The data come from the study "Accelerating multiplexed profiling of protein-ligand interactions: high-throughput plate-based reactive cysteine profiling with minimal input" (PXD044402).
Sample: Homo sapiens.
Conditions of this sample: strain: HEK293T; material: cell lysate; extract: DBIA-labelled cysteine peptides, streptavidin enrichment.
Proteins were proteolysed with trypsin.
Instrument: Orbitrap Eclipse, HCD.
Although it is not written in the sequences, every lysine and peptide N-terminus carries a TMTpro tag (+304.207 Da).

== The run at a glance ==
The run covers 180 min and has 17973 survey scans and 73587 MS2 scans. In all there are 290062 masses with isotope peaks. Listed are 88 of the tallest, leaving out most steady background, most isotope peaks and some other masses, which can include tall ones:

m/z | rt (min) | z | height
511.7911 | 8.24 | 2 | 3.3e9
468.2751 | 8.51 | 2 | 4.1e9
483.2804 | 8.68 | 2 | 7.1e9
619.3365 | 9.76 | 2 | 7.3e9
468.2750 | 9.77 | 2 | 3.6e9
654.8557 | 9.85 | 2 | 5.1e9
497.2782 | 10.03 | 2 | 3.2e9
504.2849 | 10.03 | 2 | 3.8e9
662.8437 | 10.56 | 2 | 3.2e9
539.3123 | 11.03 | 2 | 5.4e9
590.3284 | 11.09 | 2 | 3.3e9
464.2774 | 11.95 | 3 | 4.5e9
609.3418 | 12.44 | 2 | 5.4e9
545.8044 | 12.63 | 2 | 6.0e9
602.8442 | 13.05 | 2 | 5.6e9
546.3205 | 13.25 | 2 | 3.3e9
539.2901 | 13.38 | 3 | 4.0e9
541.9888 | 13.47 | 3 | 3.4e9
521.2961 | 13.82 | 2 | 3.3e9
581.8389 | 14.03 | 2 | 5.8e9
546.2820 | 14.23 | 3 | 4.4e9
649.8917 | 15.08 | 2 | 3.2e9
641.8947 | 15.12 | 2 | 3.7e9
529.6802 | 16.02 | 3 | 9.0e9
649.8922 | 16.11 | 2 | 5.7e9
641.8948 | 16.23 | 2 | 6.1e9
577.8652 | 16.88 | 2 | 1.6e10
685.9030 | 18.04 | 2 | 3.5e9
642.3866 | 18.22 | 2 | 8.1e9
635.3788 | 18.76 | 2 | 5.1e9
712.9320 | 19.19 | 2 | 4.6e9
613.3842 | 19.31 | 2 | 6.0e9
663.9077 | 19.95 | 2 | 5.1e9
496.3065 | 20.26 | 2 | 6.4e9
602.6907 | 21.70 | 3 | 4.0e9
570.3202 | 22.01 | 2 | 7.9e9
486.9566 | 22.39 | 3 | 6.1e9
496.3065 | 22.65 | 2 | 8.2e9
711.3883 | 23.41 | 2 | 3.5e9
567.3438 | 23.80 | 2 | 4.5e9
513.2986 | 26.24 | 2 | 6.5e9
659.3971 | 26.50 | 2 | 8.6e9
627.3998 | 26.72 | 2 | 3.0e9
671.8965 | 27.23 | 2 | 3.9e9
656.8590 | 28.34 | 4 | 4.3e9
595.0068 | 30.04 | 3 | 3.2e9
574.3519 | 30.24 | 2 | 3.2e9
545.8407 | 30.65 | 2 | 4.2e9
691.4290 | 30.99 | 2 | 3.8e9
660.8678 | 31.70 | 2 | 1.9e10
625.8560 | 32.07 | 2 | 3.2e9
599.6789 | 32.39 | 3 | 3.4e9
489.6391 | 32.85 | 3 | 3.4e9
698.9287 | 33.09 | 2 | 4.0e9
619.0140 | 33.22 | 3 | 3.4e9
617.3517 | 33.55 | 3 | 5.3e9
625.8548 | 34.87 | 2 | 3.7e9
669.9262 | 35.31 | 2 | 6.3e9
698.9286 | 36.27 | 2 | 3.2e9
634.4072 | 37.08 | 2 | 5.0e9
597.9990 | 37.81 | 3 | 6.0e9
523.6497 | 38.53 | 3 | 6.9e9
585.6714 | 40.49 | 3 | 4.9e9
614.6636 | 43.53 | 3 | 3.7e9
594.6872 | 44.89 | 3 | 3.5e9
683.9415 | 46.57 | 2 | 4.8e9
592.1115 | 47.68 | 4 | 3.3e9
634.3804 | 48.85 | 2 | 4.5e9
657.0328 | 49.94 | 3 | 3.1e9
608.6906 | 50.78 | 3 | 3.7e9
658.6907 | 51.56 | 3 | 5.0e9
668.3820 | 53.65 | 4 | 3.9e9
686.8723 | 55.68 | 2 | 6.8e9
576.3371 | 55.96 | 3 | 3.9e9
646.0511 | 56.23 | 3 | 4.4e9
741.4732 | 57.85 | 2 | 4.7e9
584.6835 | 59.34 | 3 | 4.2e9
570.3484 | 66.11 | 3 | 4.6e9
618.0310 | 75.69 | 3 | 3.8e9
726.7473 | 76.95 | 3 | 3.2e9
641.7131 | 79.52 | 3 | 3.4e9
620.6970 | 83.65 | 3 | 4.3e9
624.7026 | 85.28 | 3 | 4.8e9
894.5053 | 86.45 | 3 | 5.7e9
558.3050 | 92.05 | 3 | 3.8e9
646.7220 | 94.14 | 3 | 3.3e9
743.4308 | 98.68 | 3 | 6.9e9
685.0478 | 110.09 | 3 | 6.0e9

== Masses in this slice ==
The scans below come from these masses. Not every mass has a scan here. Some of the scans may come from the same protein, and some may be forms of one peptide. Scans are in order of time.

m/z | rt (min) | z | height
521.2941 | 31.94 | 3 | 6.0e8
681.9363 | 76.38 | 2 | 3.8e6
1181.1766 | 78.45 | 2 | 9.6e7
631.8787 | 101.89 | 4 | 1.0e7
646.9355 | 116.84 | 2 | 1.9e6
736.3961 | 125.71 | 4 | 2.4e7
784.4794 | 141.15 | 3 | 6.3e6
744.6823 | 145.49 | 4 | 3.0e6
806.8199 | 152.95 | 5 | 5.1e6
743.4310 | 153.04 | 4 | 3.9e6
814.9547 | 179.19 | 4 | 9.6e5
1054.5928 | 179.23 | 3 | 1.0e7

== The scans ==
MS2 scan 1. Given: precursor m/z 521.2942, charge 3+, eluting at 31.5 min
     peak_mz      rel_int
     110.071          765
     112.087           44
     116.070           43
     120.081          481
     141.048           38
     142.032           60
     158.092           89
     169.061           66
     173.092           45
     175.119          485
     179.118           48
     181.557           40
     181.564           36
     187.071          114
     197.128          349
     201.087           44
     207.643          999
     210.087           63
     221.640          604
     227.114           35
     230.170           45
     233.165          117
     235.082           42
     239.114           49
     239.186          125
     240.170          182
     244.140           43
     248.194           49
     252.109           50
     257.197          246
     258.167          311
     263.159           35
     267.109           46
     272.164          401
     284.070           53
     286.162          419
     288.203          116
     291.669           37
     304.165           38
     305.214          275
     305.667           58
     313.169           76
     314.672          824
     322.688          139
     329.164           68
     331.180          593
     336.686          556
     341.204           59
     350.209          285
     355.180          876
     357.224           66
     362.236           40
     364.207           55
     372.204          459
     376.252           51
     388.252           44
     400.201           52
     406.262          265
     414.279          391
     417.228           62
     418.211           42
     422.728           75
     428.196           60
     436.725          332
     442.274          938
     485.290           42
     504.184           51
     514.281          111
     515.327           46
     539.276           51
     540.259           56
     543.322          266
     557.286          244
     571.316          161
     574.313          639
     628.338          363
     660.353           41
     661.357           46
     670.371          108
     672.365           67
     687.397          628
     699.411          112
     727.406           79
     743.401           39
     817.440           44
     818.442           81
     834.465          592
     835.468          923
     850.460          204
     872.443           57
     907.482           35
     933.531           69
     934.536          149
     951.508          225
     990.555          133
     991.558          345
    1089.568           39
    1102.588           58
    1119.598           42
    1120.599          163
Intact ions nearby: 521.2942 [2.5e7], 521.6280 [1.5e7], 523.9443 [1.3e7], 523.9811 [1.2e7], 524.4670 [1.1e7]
Candidate: HSAAYRADPLR at M+1
Assignment confidence: long shot, 35%
Annotation:
* 110.071 = imm H
* 112.087 = imm R-17
* 158.092 = y1-17
* 175.119 = y1
* 221.640 = b1^2
* 286.162 = y5^2
* 288.203 = y2
* 291.669 = b3-18^2
* 305.214 = tag ion
* 364.207 = y6^2
* 414.279 = a1
* 442.274 = b1
* 571.316 = y5
* 628.338 = b9-18^2
* 990.555 = b6
* 991.558 = b6 M+1
* 1119.598 = y10
* 1120.599 = y10 M+1

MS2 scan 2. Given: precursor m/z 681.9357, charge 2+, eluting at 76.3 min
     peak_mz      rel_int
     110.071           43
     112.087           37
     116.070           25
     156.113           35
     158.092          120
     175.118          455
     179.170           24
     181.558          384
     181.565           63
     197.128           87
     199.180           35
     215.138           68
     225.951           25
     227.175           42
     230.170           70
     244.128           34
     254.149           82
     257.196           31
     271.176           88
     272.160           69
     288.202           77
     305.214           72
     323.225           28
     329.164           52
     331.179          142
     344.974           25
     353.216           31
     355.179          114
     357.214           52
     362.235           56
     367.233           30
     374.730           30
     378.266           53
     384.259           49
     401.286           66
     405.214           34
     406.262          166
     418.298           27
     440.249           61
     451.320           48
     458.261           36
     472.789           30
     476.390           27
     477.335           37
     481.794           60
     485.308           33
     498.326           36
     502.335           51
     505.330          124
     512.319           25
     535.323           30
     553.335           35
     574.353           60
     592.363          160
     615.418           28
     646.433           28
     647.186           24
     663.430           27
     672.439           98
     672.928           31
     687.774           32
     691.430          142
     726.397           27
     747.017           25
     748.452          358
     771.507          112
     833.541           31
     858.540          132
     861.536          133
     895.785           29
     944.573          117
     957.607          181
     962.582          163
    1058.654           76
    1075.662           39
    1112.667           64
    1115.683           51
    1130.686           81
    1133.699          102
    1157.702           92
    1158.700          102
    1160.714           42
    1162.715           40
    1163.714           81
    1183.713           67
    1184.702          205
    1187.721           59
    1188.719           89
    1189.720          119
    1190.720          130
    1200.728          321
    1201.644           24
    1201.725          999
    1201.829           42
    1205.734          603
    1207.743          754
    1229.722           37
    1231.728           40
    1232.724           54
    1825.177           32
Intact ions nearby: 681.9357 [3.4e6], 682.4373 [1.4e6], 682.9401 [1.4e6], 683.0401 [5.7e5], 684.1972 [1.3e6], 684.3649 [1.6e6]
Candidate: TVSVGLTLLR
Assignment confidence: near certain, 99%
Annotation:
* 112.087 = imm R-17
* 158.092 = y1-17
* 175.118 = y1
* 244.128 = int SVG
* 254.149 = int GLT-18
* 271.176 = y2-17
* 272.160 = int GLT
* 288.202 = y2
* 305.214 = tag ion
* 357.214 = int SVGL
* 378.266 = a1
* 384.259 = y3-17
* 401.286 = y3
* 406.262 = b1
* 477.335 = a2
* 485.308 = y4-17
* 502.335 = y4
* 505.330 = b2
* 574.353 = b3-18
* 592.363 = b3
* 615.418 = y5
* 663.430 = a4
* 672.439 = y6
* 672.928 = prec-18^2
* 691.430 = b4
* 748.452 = b5
* 771.507 = y7
* 833.541 = a6
* 858.540 = y8
* 861.536 = b6
* 944.573 = b7-18
* 957.607 = y9
* 962.582 = b7
* 1075.662 = b8

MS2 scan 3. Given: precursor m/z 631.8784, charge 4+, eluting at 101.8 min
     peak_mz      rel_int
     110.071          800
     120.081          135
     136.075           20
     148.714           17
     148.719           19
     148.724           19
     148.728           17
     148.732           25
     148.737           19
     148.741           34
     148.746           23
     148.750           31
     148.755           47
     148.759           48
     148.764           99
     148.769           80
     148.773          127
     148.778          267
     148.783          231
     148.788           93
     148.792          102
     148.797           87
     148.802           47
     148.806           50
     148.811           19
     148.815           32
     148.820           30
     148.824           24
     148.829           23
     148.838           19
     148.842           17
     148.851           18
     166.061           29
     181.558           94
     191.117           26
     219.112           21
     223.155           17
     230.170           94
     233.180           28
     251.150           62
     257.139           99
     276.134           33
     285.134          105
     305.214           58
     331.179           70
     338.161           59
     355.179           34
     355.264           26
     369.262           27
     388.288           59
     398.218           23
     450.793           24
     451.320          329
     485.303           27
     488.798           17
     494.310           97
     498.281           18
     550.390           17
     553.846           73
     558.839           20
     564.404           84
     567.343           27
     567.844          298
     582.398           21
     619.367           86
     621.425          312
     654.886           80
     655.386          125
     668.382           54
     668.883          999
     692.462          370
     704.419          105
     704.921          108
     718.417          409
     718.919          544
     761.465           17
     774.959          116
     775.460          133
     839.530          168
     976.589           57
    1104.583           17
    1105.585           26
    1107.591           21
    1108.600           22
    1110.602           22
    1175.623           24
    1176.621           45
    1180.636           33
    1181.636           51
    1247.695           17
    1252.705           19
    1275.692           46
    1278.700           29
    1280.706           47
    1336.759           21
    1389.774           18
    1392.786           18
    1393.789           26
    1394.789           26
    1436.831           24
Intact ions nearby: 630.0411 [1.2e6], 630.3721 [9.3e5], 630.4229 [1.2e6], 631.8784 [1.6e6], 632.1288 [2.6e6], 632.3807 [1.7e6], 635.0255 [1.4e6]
Candidate: KYSFMAVIHFAGLK
Assignment confidence: near certain, 99%
Annotation:
* 110.071 = imm H
* 120.081 = imm F
* 136.075 = imm Y
* 191.117 = int FA-28
* 219.112 = int FA
* 223.155 = int IH-28
* 251.150 = int IH
* 257.139 = int HF-28
* 276.134 = int FAG
* 285.134 = int HF
* 305.214 = tag ion
* 369.262 = b1^2
* 398.218 = int IHF
* 450.793 = b2^2
* 451.320 = y1
* 485.303 = b3-18^2
* 488.798 = y6^2
* 494.310 = b3^2
* 558.839 = b4-18^2
* 564.404 = y2
* 567.844 = b4^2
* 621.425 = y3
* 668.883 = b6^2
* 692.462 = y4
* 718.417 = b7^2
* 718.919 = b7^2 M+1
* 774.959 = b8^2
* 775.460 = b8^2 M+1
* 839.530 = y5
* 976.589 = y6
* 1336.759 = b6

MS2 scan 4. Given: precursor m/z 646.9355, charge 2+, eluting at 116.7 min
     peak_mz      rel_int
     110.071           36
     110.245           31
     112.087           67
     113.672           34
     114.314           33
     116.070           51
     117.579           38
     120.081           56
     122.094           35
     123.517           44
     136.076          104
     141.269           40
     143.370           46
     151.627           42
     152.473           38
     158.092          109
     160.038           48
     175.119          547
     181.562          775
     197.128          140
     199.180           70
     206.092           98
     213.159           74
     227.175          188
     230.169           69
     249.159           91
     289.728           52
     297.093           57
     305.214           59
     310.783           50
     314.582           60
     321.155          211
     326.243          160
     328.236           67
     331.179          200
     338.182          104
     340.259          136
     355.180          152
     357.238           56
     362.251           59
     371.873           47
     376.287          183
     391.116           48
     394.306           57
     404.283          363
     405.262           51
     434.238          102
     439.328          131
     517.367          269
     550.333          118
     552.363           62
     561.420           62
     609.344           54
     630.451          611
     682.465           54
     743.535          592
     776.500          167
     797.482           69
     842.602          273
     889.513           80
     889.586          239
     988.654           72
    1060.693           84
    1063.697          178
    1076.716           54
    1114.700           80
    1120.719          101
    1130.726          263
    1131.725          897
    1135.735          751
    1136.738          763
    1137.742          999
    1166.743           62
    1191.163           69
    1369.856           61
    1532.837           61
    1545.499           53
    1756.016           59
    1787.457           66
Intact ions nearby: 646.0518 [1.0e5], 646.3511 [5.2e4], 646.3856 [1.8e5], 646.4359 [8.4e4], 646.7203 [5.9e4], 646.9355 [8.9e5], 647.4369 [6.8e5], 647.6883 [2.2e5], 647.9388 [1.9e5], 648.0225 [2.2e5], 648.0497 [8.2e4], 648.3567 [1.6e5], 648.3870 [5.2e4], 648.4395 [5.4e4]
Candidate: VILLVLYR
Assignment confidence: near certain, 99%
Annotation:
* 112.087 = imm R-17
* 136.076 = imm Y
* 158.092 = y1-17
* 175.119 = y1
* 305.214 = tag ion
* 321.155 = y2-17
* 326.243 = int LLV
* 338.182 = y2
* 340.259 = int ILL
* 376.287 = a1
* 404.283 = b1
* 434.238 = y3-17
* 439.328 = int ILLV
* 517.367 = b2
* 550.333 = y4
* 630.451 = b3
* 743.535 = b4
* 776.500 = y6
* 842.602 = b5
* 889.586 = y7

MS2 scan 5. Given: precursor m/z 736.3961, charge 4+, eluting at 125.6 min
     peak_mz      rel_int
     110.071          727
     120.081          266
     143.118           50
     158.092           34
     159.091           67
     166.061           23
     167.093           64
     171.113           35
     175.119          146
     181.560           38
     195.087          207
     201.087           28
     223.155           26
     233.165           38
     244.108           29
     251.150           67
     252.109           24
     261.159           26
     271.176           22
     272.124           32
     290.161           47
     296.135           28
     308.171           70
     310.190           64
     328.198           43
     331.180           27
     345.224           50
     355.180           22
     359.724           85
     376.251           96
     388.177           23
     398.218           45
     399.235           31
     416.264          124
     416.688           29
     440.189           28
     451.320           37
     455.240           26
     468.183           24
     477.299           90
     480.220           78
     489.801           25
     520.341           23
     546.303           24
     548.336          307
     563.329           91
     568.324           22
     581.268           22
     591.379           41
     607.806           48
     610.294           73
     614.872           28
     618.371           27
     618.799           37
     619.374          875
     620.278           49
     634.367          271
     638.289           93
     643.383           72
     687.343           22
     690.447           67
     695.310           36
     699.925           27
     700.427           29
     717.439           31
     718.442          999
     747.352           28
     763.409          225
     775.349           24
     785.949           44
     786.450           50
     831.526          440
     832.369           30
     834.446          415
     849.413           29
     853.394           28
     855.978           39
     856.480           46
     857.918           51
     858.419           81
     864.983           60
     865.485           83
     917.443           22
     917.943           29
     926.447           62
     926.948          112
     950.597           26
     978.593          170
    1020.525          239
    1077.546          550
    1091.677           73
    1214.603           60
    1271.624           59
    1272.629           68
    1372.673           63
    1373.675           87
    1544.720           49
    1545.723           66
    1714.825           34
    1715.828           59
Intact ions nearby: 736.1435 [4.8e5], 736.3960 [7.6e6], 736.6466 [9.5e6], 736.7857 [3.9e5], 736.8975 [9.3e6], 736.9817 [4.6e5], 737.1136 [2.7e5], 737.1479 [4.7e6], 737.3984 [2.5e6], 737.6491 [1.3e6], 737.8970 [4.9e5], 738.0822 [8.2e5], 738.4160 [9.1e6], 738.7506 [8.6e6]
Candidate: ATAAVIFLHGLGDTGHGWAEAFAGIR
Assignment confidence: near certain, 99%
Annotation:
* 110.071 = imm H
* 120.081 = imm F
* 143.118 = int AV-28
* 158.092 = y1-17
* 159.091 = imm W
* 167.093 = int HG-28
* 171.113 = int AV
* 175.119 = y1
* 195.087 = int HG
* 201.087 = int AE
* 223.155 = int LH-28
* 233.165 = int IF-28
* 244.108 = int GW
* 251.150 = int LH
* 252.109 = int GHG
* 261.159 = int IF
* 271.176 = y2-17
* 272.124 = int AEA
* 296.135 = int TGH
* 308.171 = int LHG
* 328.198 = y3-17
* 345.224 = y3
* 376.251 = b1
* 398.218 = int FLH
* 399.235 = y4-17
* 416.264 = y4
* 455.240 = int FLHG
* 477.299 = b2
* 520.341 = a3
* 546.303 = y5-17
* 548.336 = b3
* 563.329 = y5
* 591.379 = a4
* 607.806 = y11^2
* 614.872 = b9^2
* 619.374 = b4
* 634.367 = y6
* 643.383 = b10^2
* 690.447 = a5
* 699.925 = b11^2
* 700.427 = b5-18
* 718.442 = b5
* 763.409 = y7
* 785.949 = b13^2
* 786.450 = b13^2 M+1
* 831.526 = b6
* 834.446 = y8
* 855.978 = b15-18^2
* 856.480 = b15-18^2 M+1
* 857.918 = y17^2
* 858.419 = y17^2 M+1
* 864.983 = b15^2
* 865.485 = b15^2 M+1
* 917.443 = y18-18^2
* 917.943 = y18-18^2 M+1
* 926.447 = y18^2
* 926.948 = y18^2 M+1
* 950.597 = a7
* 978.593 = b7
* 1020.525 = y9
* 1077.546 = y10
* 1091.677 = b8
* 1214.603 = y11
* 1271.624 = y12
* 1272.629 = y12 M+1
* 1372.673 = y13
* 1373.675 = y13 M+1
* 1544.720 = y15
* 1545.723 = y15 M+1
* 1714.825 = y17
* 1715.828 = y17 M+1

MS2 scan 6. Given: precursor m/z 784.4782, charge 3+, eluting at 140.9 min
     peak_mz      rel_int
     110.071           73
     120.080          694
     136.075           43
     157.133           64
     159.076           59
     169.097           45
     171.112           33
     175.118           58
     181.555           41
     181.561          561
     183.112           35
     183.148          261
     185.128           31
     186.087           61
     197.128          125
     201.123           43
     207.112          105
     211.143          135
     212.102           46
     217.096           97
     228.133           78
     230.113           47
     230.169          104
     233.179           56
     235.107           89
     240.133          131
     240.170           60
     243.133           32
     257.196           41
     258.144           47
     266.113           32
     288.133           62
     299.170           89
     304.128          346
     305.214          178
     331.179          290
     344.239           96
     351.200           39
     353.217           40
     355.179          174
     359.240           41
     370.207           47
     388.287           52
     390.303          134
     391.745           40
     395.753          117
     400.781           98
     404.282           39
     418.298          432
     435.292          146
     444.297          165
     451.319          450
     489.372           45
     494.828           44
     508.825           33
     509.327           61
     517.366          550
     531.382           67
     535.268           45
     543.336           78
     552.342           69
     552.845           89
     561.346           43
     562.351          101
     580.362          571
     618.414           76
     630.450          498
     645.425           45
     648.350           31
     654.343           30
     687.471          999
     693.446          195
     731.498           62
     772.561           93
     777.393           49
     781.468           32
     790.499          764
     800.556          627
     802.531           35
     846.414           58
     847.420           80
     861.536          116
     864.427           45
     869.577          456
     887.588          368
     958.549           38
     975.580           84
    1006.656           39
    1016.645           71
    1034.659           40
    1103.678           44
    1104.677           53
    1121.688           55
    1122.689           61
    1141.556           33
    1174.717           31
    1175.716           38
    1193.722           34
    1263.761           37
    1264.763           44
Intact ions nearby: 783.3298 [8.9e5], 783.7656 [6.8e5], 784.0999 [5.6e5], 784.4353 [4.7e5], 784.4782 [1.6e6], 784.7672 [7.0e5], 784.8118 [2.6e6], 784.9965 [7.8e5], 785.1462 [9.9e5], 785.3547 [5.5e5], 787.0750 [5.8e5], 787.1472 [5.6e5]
Candidate: LVLGLSFSAALNAPIEK
Assignment confidence: near certain, 99%
Annotation:
* 120.080 = imm F
* 157.133 = int AL-28
* 159.076 = int SA
* 169.097 = int AP
* 171.112 = int LG
* 183.112 = int LS-18
* 183.148 = int PI-28
* 185.128 = int AL
* 186.087 = int NA
* 201.123 = int LS
* 207.112 = int SF-28
* 211.143 = int PI
* 212.102 = int SAA-18
* 217.096 = int SF-18
* 228.133 = int LN
* 230.113 = int SAA
* 235.107 = int SF
* 240.133 = int GLS-18
* 243.133 = int IE
* 258.144 = int GLS
* 299.170 = int ALN
* 305.214 = tag ion
* 370.207 = int AALN
* 390.303 = a1
* 395.753 = y4^2
* 418.298 = b1
* 451.319 = y1
* 489.372 = a2
* 517.366 = b2
* 562.351 = y2-18
* 580.362 = y2
* 630.450 = b3
* 687.471 = b4
* 693.446 = y3
* 772.561 = a5
* 790.499 = y4
* 800.556 = b5
* 861.536 = y5
* 869.577 = b6-18
* 887.588 = b6
* 958.549 = y6-17
* 975.580 = y6
* 1006.656 = a7
* 1016.645 = b7-18
* 1034.659 = b7
* 1103.678 = b8-18
* 1104.677 = b8-18 M+1
* 1121.688 = b8
* 1122.689 = b8 M+1
* 1174.717 = b9-18
* 1175.716 = b9-18 M+1
* 1263.761 = b10
* 1264.763 = b10 M+1

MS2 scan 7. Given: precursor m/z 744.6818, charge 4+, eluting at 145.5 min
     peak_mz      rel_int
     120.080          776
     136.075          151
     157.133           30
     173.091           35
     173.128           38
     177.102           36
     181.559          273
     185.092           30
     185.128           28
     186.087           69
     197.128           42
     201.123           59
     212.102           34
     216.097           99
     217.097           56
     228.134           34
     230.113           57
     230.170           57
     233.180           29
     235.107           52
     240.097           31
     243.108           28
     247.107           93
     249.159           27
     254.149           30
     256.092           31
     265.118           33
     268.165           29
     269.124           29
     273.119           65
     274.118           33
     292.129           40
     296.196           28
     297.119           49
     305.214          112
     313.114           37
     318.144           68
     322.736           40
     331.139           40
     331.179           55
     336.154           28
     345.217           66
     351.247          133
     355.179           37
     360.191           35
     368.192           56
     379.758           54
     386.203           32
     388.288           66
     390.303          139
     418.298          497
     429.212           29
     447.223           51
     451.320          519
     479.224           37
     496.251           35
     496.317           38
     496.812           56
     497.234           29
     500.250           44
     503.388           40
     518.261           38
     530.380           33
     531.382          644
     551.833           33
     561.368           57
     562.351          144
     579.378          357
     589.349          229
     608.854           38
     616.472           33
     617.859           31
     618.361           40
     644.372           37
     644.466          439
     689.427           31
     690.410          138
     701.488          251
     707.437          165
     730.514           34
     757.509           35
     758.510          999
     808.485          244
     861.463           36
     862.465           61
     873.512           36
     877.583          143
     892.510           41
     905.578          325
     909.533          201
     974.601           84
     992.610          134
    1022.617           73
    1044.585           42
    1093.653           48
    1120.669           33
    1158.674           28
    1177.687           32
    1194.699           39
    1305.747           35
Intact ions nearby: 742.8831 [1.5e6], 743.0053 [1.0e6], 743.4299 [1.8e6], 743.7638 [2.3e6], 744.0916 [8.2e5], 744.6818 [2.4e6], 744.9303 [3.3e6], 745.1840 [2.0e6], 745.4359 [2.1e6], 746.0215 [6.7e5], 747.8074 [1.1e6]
Candidate: IILGGFSQGGALSLYTALTTQQK
Assignment confidence: near certain, 99%
Annotation:
* 120.080 = imm F
* 136.075 = imm Y
* 157.133 = int AL-28
* 173.091 = int TA
* 173.128 = int LS-28
* 185.128 = int AL
* 186.087 = int QG
* 201.123 = int LS
* 212.102 = int TQ-18
* 216.097 = int SQ
* 217.097 = int FS-18
* 228.134 = int LGG
* 230.113 = int TQ
* 235.107 = int FS
* 243.108 = int QGG
* 247.107 = int YT-18
* 265.118 = int YT
* 273.119 = int SQG
* 274.118 = int GFS-18
* 292.129 = int GFS
* 305.214 = tag ion
* 318.144 = int YTA-18
* 336.154 = int YTA
* 390.303 = a1
* 418.298 = b1
* 451.320 = y1
* 503.388 = a2
* 531.382 = b2
* 561.368 = y2-18
* 562.351 = y2-17
* 579.378 = y2
* 616.472 = a3
* 644.466 = b3
* 689.427 = y3-18
* 690.410 = y3-17
* 701.488 = b4
* 707.437 = y3
* 730.514 = a5
* 758.510 = b5
* 808.485 = y4
* 877.583 = a6
* 892.510 = y5-17
* 905.578 = b6
* 909.533 = y5
* 974.601 = b7-18
* 992.610 = b7
* 1022.617 = y6
* 1093.653 = y7
* 1120.669 = b8
* 1177.687 = b9
* 1194.699 = y8
* 1305.747 = b11

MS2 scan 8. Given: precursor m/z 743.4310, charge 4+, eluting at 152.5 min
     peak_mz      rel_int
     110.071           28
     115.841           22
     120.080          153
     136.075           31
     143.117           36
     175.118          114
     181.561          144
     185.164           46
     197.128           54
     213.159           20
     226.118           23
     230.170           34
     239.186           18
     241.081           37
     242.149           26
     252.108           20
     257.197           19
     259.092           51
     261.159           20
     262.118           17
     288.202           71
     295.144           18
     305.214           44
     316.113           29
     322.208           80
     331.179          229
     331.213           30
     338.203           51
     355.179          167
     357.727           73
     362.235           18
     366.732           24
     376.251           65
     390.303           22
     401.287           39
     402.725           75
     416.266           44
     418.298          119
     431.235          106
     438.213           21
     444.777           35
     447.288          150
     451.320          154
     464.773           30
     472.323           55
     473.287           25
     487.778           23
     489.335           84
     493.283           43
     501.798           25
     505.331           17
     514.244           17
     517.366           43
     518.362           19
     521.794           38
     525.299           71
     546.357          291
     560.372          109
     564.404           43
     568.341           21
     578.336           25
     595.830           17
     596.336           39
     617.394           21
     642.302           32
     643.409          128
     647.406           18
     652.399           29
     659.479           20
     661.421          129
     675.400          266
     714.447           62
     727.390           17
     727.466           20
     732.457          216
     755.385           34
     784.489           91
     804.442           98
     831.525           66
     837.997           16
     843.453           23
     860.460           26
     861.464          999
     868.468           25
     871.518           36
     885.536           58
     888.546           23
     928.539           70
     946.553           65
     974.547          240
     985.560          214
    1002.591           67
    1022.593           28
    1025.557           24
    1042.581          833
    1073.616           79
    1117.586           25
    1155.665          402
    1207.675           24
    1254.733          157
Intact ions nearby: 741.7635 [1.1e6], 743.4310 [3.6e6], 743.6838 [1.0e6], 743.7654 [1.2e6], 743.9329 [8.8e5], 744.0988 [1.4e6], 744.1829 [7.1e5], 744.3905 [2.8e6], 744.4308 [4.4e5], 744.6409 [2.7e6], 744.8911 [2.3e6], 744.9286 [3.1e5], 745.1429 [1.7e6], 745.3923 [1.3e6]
Candidate: LAATAVGGGFFLLQLANHTGYIK
Assignment confidence: near certain, 99%
Annotation:
* 110.071 = imm H
* 120.080 = imm F
* 136.075 = imm Y
* 262.118 = int GGF
* 305.214 = tag ion
* 390.303 = a1
* 418.298 = b1
* 451.320 = y1
* 489.335 = b2
* 560.372 = b3
* 564.404 = y2
* 595.830 = y8-17^2
* 643.409 = b4-18
* 661.421 = b4
* 714.447 = b5-18
* 727.466 = y3
* 732.457 = b5
* 784.489 = y4
* 831.525 = b6
* 837.997 = y12^2
* 885.536 = y5
* 888.546 = b7
* 1002.591 = b9
* 1022.593 = y6
* 1207.675 = y8

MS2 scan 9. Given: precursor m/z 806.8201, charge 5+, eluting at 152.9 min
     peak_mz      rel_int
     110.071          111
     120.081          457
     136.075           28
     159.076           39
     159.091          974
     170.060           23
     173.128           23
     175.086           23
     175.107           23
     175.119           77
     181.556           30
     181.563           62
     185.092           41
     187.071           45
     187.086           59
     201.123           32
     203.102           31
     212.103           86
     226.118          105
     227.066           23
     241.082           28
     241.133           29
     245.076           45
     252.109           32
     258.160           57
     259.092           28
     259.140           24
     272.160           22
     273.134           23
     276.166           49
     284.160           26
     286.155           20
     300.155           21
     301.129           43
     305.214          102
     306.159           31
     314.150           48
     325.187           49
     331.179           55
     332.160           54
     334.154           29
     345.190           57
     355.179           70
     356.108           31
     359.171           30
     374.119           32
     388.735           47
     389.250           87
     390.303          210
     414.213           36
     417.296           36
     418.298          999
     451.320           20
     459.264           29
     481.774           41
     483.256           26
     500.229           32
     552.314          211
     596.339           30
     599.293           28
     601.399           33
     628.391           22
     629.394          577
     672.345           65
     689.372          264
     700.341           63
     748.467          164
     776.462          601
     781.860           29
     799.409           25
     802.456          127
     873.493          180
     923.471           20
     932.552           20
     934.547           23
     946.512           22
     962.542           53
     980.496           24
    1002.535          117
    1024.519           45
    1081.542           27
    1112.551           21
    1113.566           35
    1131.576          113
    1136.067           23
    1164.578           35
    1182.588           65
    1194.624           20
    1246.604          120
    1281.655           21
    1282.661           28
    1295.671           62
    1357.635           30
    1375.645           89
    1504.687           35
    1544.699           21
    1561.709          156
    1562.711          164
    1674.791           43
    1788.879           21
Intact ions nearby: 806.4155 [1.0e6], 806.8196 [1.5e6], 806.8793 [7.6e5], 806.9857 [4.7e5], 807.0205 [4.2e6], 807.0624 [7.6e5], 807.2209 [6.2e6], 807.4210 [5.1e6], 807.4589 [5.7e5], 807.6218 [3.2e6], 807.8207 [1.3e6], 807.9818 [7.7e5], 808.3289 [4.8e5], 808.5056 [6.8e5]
Candidate: IPNFWVTTFVNHPQVSALLGEEDEEALHYLTR
Assignment confidence: near certain, 99%
Annotation:
* 110.071 = imm H
* 120.081 = imm F
* 136.075 = imm Y
* 159.076 = int SA
* 159.091 = imm W
* 173.128 = int VT-28
* 175.107 = int TT-28
* 175.119 = y1
* 185.092 = int TT-18
* 187.071 = int GE
* 201.123 = int VT
* 203.102 = int TT
* 212.103 = int PN
* 226.118 = int PQ
* 227.066 = int ED-18
* 241.082 = int EE-18
* 245.076 = int ED
* 252.109 = int NH
* 258.160 = int WV-28
* 259.092 = int EE
* 259.140 = y2-17
* 272.160 = int SAL
* 273.134 = int HY-28
* 276.166 = y2
* 286.155 = int WV
* 300.155 = int LGE
* 301.129 = int HY
* 305.214 = tag ion
* 306.159 = int FW-28
* 325.187 = int PQV
* 334.154 = int FW
* 345.190 = y5^2
* 356.108 = int EED-18
* 359.171 = int PNF
* 374.119 = int EED
* 389.250 = y3
* 390.303 = a1
* 414.213 = int LHY
* 418.298 = b1
* 483.256 = int PQVSA
* 552.314 = y4
* 596.339 = int PQVSAL
* 601.399 = a3
* 629.394 = b3
* 672.345 = y5-17
* 689.372 = y5
* 748.467 = a4
* 776.462 = b4
* 802.456 = y6
* 873.493 = y7
* 934.547 = a5
* 962.542 = b5
* 1002.535 = y8
* 1113.566 = y9-18
* 1131.576 = y9
* 1246.604 = y10
* 1357.635 = y11-18
* 1375.645 = y11
* 1504.687 = y12
* 1561.709 = y13
* 1562.711 = y13 M+1
* 1674.791 = y14

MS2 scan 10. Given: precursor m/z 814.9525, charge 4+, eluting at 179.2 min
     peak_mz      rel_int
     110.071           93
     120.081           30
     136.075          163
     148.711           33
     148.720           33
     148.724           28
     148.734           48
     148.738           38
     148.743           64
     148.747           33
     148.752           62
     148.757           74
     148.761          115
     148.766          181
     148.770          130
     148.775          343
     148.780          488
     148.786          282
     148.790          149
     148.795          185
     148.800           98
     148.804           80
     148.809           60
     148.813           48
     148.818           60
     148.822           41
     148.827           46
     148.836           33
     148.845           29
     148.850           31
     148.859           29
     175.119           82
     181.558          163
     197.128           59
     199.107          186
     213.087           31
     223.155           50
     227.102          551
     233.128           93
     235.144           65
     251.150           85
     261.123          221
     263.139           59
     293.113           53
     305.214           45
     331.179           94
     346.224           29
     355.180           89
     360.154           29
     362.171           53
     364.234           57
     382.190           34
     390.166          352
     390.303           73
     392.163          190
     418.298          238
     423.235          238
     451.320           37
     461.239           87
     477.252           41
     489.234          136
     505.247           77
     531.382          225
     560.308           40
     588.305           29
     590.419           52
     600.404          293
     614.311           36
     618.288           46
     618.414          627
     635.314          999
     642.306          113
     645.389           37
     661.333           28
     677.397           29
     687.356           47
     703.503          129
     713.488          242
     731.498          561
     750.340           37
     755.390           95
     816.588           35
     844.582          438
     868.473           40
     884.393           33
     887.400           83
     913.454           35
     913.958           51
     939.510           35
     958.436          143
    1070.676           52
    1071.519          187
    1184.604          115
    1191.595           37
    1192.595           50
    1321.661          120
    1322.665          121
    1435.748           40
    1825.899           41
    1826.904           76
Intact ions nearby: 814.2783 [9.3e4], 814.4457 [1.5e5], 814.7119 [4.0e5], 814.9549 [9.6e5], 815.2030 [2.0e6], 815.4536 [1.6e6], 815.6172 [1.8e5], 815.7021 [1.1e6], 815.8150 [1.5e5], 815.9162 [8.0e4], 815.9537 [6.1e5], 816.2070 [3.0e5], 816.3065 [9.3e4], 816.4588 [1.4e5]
Candidate: LLSLLPEYVVPYMIHLLAHDPDFTR
Assignment confidence: near certain, 99%
Annotation:
* 110.071 = imm H
* 120.081 = imm F
* 136.075 = imm Y
* 175.119 = y1
* 197.128 = int VP
* 199.107 = int PE-28
* 213.087 = int DP
* 223.155 = int IH-28
* 227.102 = int PE
* 235.144 = int YV-28
* 251.150 = int IH
* 261.123 = y4-17^2
* 263.139 = int YV
* 293.113 = int EY
* 305.214 = tag ion
* 360.154 = int PDF
* 364.234 = int IHL
* 382.190 = int MIH
* 390.166 = int PEY
* 390.303 = a1
* 392.163 = int PYM
* 418.298 = b1
* 423.235 = y3
* 489.234 = int PEYV
* 505.247 = int PYMI
* 531.382 = b2
* 588.305 = int PEYVV
* 590.419 = a3
* 600.404 = b3-18
* 618.288 = y5-17
* 618.414 = b3
* 635.314 = y5
* 642.306 = int PYMIH
* 661.333 = y11^2
* 703.503 = a4
* 713.488 = b4-18
* 731.498 = b4
* 750.340 = y6
* 755.390 = int PYMIHL
* 816.588 = a5
* 844.582 = b5
* 887.400 = y7
* 913.454 = y15^2
* 913.958 = y15^2 M+1
* 958.436 = y8
* 1070.676 = b7
* 1071.519 = y9
* 1184.604 = y10
* 1321.661 = y11
* 1322.665 = y11 M+1
* 1825.899 = y15
* 1826.904 = y15 M+1

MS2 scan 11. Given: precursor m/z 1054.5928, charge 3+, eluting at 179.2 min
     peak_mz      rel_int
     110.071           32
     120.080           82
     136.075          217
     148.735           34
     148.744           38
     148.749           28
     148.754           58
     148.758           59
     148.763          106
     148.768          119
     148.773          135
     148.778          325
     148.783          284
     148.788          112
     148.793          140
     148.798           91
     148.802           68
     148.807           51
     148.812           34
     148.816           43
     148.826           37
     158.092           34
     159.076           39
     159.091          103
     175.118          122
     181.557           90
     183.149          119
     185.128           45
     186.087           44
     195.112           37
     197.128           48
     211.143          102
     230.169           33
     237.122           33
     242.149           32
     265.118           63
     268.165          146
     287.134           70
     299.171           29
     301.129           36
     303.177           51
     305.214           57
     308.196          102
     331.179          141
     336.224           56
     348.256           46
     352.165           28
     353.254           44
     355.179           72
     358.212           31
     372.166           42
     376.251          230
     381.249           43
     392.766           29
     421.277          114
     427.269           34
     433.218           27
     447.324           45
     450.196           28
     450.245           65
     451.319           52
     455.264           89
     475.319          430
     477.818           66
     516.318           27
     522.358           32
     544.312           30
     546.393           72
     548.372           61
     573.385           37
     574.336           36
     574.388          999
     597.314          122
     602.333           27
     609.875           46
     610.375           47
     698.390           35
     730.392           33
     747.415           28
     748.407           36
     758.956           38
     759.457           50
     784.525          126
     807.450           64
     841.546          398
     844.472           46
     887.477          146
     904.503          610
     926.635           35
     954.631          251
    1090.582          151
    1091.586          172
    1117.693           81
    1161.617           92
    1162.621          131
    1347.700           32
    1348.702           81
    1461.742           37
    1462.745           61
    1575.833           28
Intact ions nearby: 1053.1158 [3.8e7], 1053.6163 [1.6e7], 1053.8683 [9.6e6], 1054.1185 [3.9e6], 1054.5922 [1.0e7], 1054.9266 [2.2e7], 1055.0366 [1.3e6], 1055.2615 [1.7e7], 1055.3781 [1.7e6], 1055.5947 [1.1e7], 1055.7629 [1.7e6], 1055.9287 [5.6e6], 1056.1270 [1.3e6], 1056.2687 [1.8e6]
Candidate: AVVPLGLYTGQLALNWAWPPIFFGAR
Assignment confidence: near certain, 99%
Annotation:
* 120.080 = imm F
* 136.075 = imm Y
* 158.092 = y1-17
* 159.076 = int TG
* 159.091 = imm W
* 175.118 = y1
* 183.149 = int PL-28
* 185.128 = int LA
* 186.087 = int GQ
* 195.112 = int PP
* 197.128 = int VP
* 211.143 = int PL
* 237.122 = int YT-28
* 242.149 = int QL
* 265.118 = int YT
* 268.165 = int PLG
* 287.134 = int TGQ
* 299.171 = int GQL
* 301.129 = int NW
* 303.177 = y3
* 305.214 = tag ion
* 308.196 = int PPI
* 348.256 = a1
* 352.165 = int FFG
* 355.179 = int AWP
* 358.212 = int PIF
* 372.166 = int NWA
* 376.251 = b1
* 381.249 = int PLGL
* 433.218 = y4-17
* 447.324 = a2
* 450.196 = int YTGQ
* 450.245 = y4
* 455.264 = int PPIF
* 475.319 = b2
* 544.312 = int PLGLY
* 546.393 = a3
* 574.388 = b3
* 597.314 = y5
* 602.333 = int PPIFF
* 784.525 = b5
* 807.450 = y7
* 841.546 = b6
* 887.477 = y8-17
* 904.503 = y8
* 926.635 = a7
* 954.631 = b7
* 1090.582 = y9
* 1091.586 = y9 M+1
* 1117.693 = b8
* 1161.617 = y10
* 1162.621 = y10 M+1
* 1347.700 = y11
* 1461.742 = y12
* 1462.745 = y12 M+1

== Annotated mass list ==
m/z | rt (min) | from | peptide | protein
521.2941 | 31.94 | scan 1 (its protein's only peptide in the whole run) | HSAAYRADPLR at M+1 (only a guess) | FUNDC2, if the peptide is right (rests on one peptide)
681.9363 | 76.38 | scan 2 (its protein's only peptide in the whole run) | TVSVGLTLLR | NUP210 (rests on one peptide)
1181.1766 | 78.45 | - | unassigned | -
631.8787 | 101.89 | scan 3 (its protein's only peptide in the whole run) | KYSFMAVIHFAGLK | GALE (rests on one peptide)
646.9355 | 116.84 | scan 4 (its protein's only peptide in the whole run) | VILLVLYR | MUS81 (rests on one peptide)
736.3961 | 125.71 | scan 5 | ATAAVIFLHGLGDTGHGWAEAFAGIR | LYPLA1
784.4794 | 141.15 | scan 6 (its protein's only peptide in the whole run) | LVLGLSFSAALNAPIEK | MCCC2 (rests on one peptide)
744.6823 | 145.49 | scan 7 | IILGGFSQGGALSLYTALTTQQK | LYPLA1
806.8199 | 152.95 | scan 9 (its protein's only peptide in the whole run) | IPNFWVTTFVNHPQVSALLGEEDEEALHYLTR | SET (rests on one peptide)
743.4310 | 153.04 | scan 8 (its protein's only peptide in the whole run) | LAATAVGGGFFLLQLANHTGYIK | FUNDC2 (rests on one peptide)
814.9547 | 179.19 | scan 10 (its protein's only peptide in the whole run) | LLSLLPEYVVPYMIHLLAHDPDFTR | PDS5A (rests on one peptide)
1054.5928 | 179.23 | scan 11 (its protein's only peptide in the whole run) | AVVPLGLYTGQLALNWAWPPIFFGAR | TSPO (rests on one peptide)

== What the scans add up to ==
- Scans 5 and 7: 2 peptides of Acyl-protein thioesterase 1 (LYPLA1, O75608). These scans cover residues 20-45 and 113-135 of its 230 residues.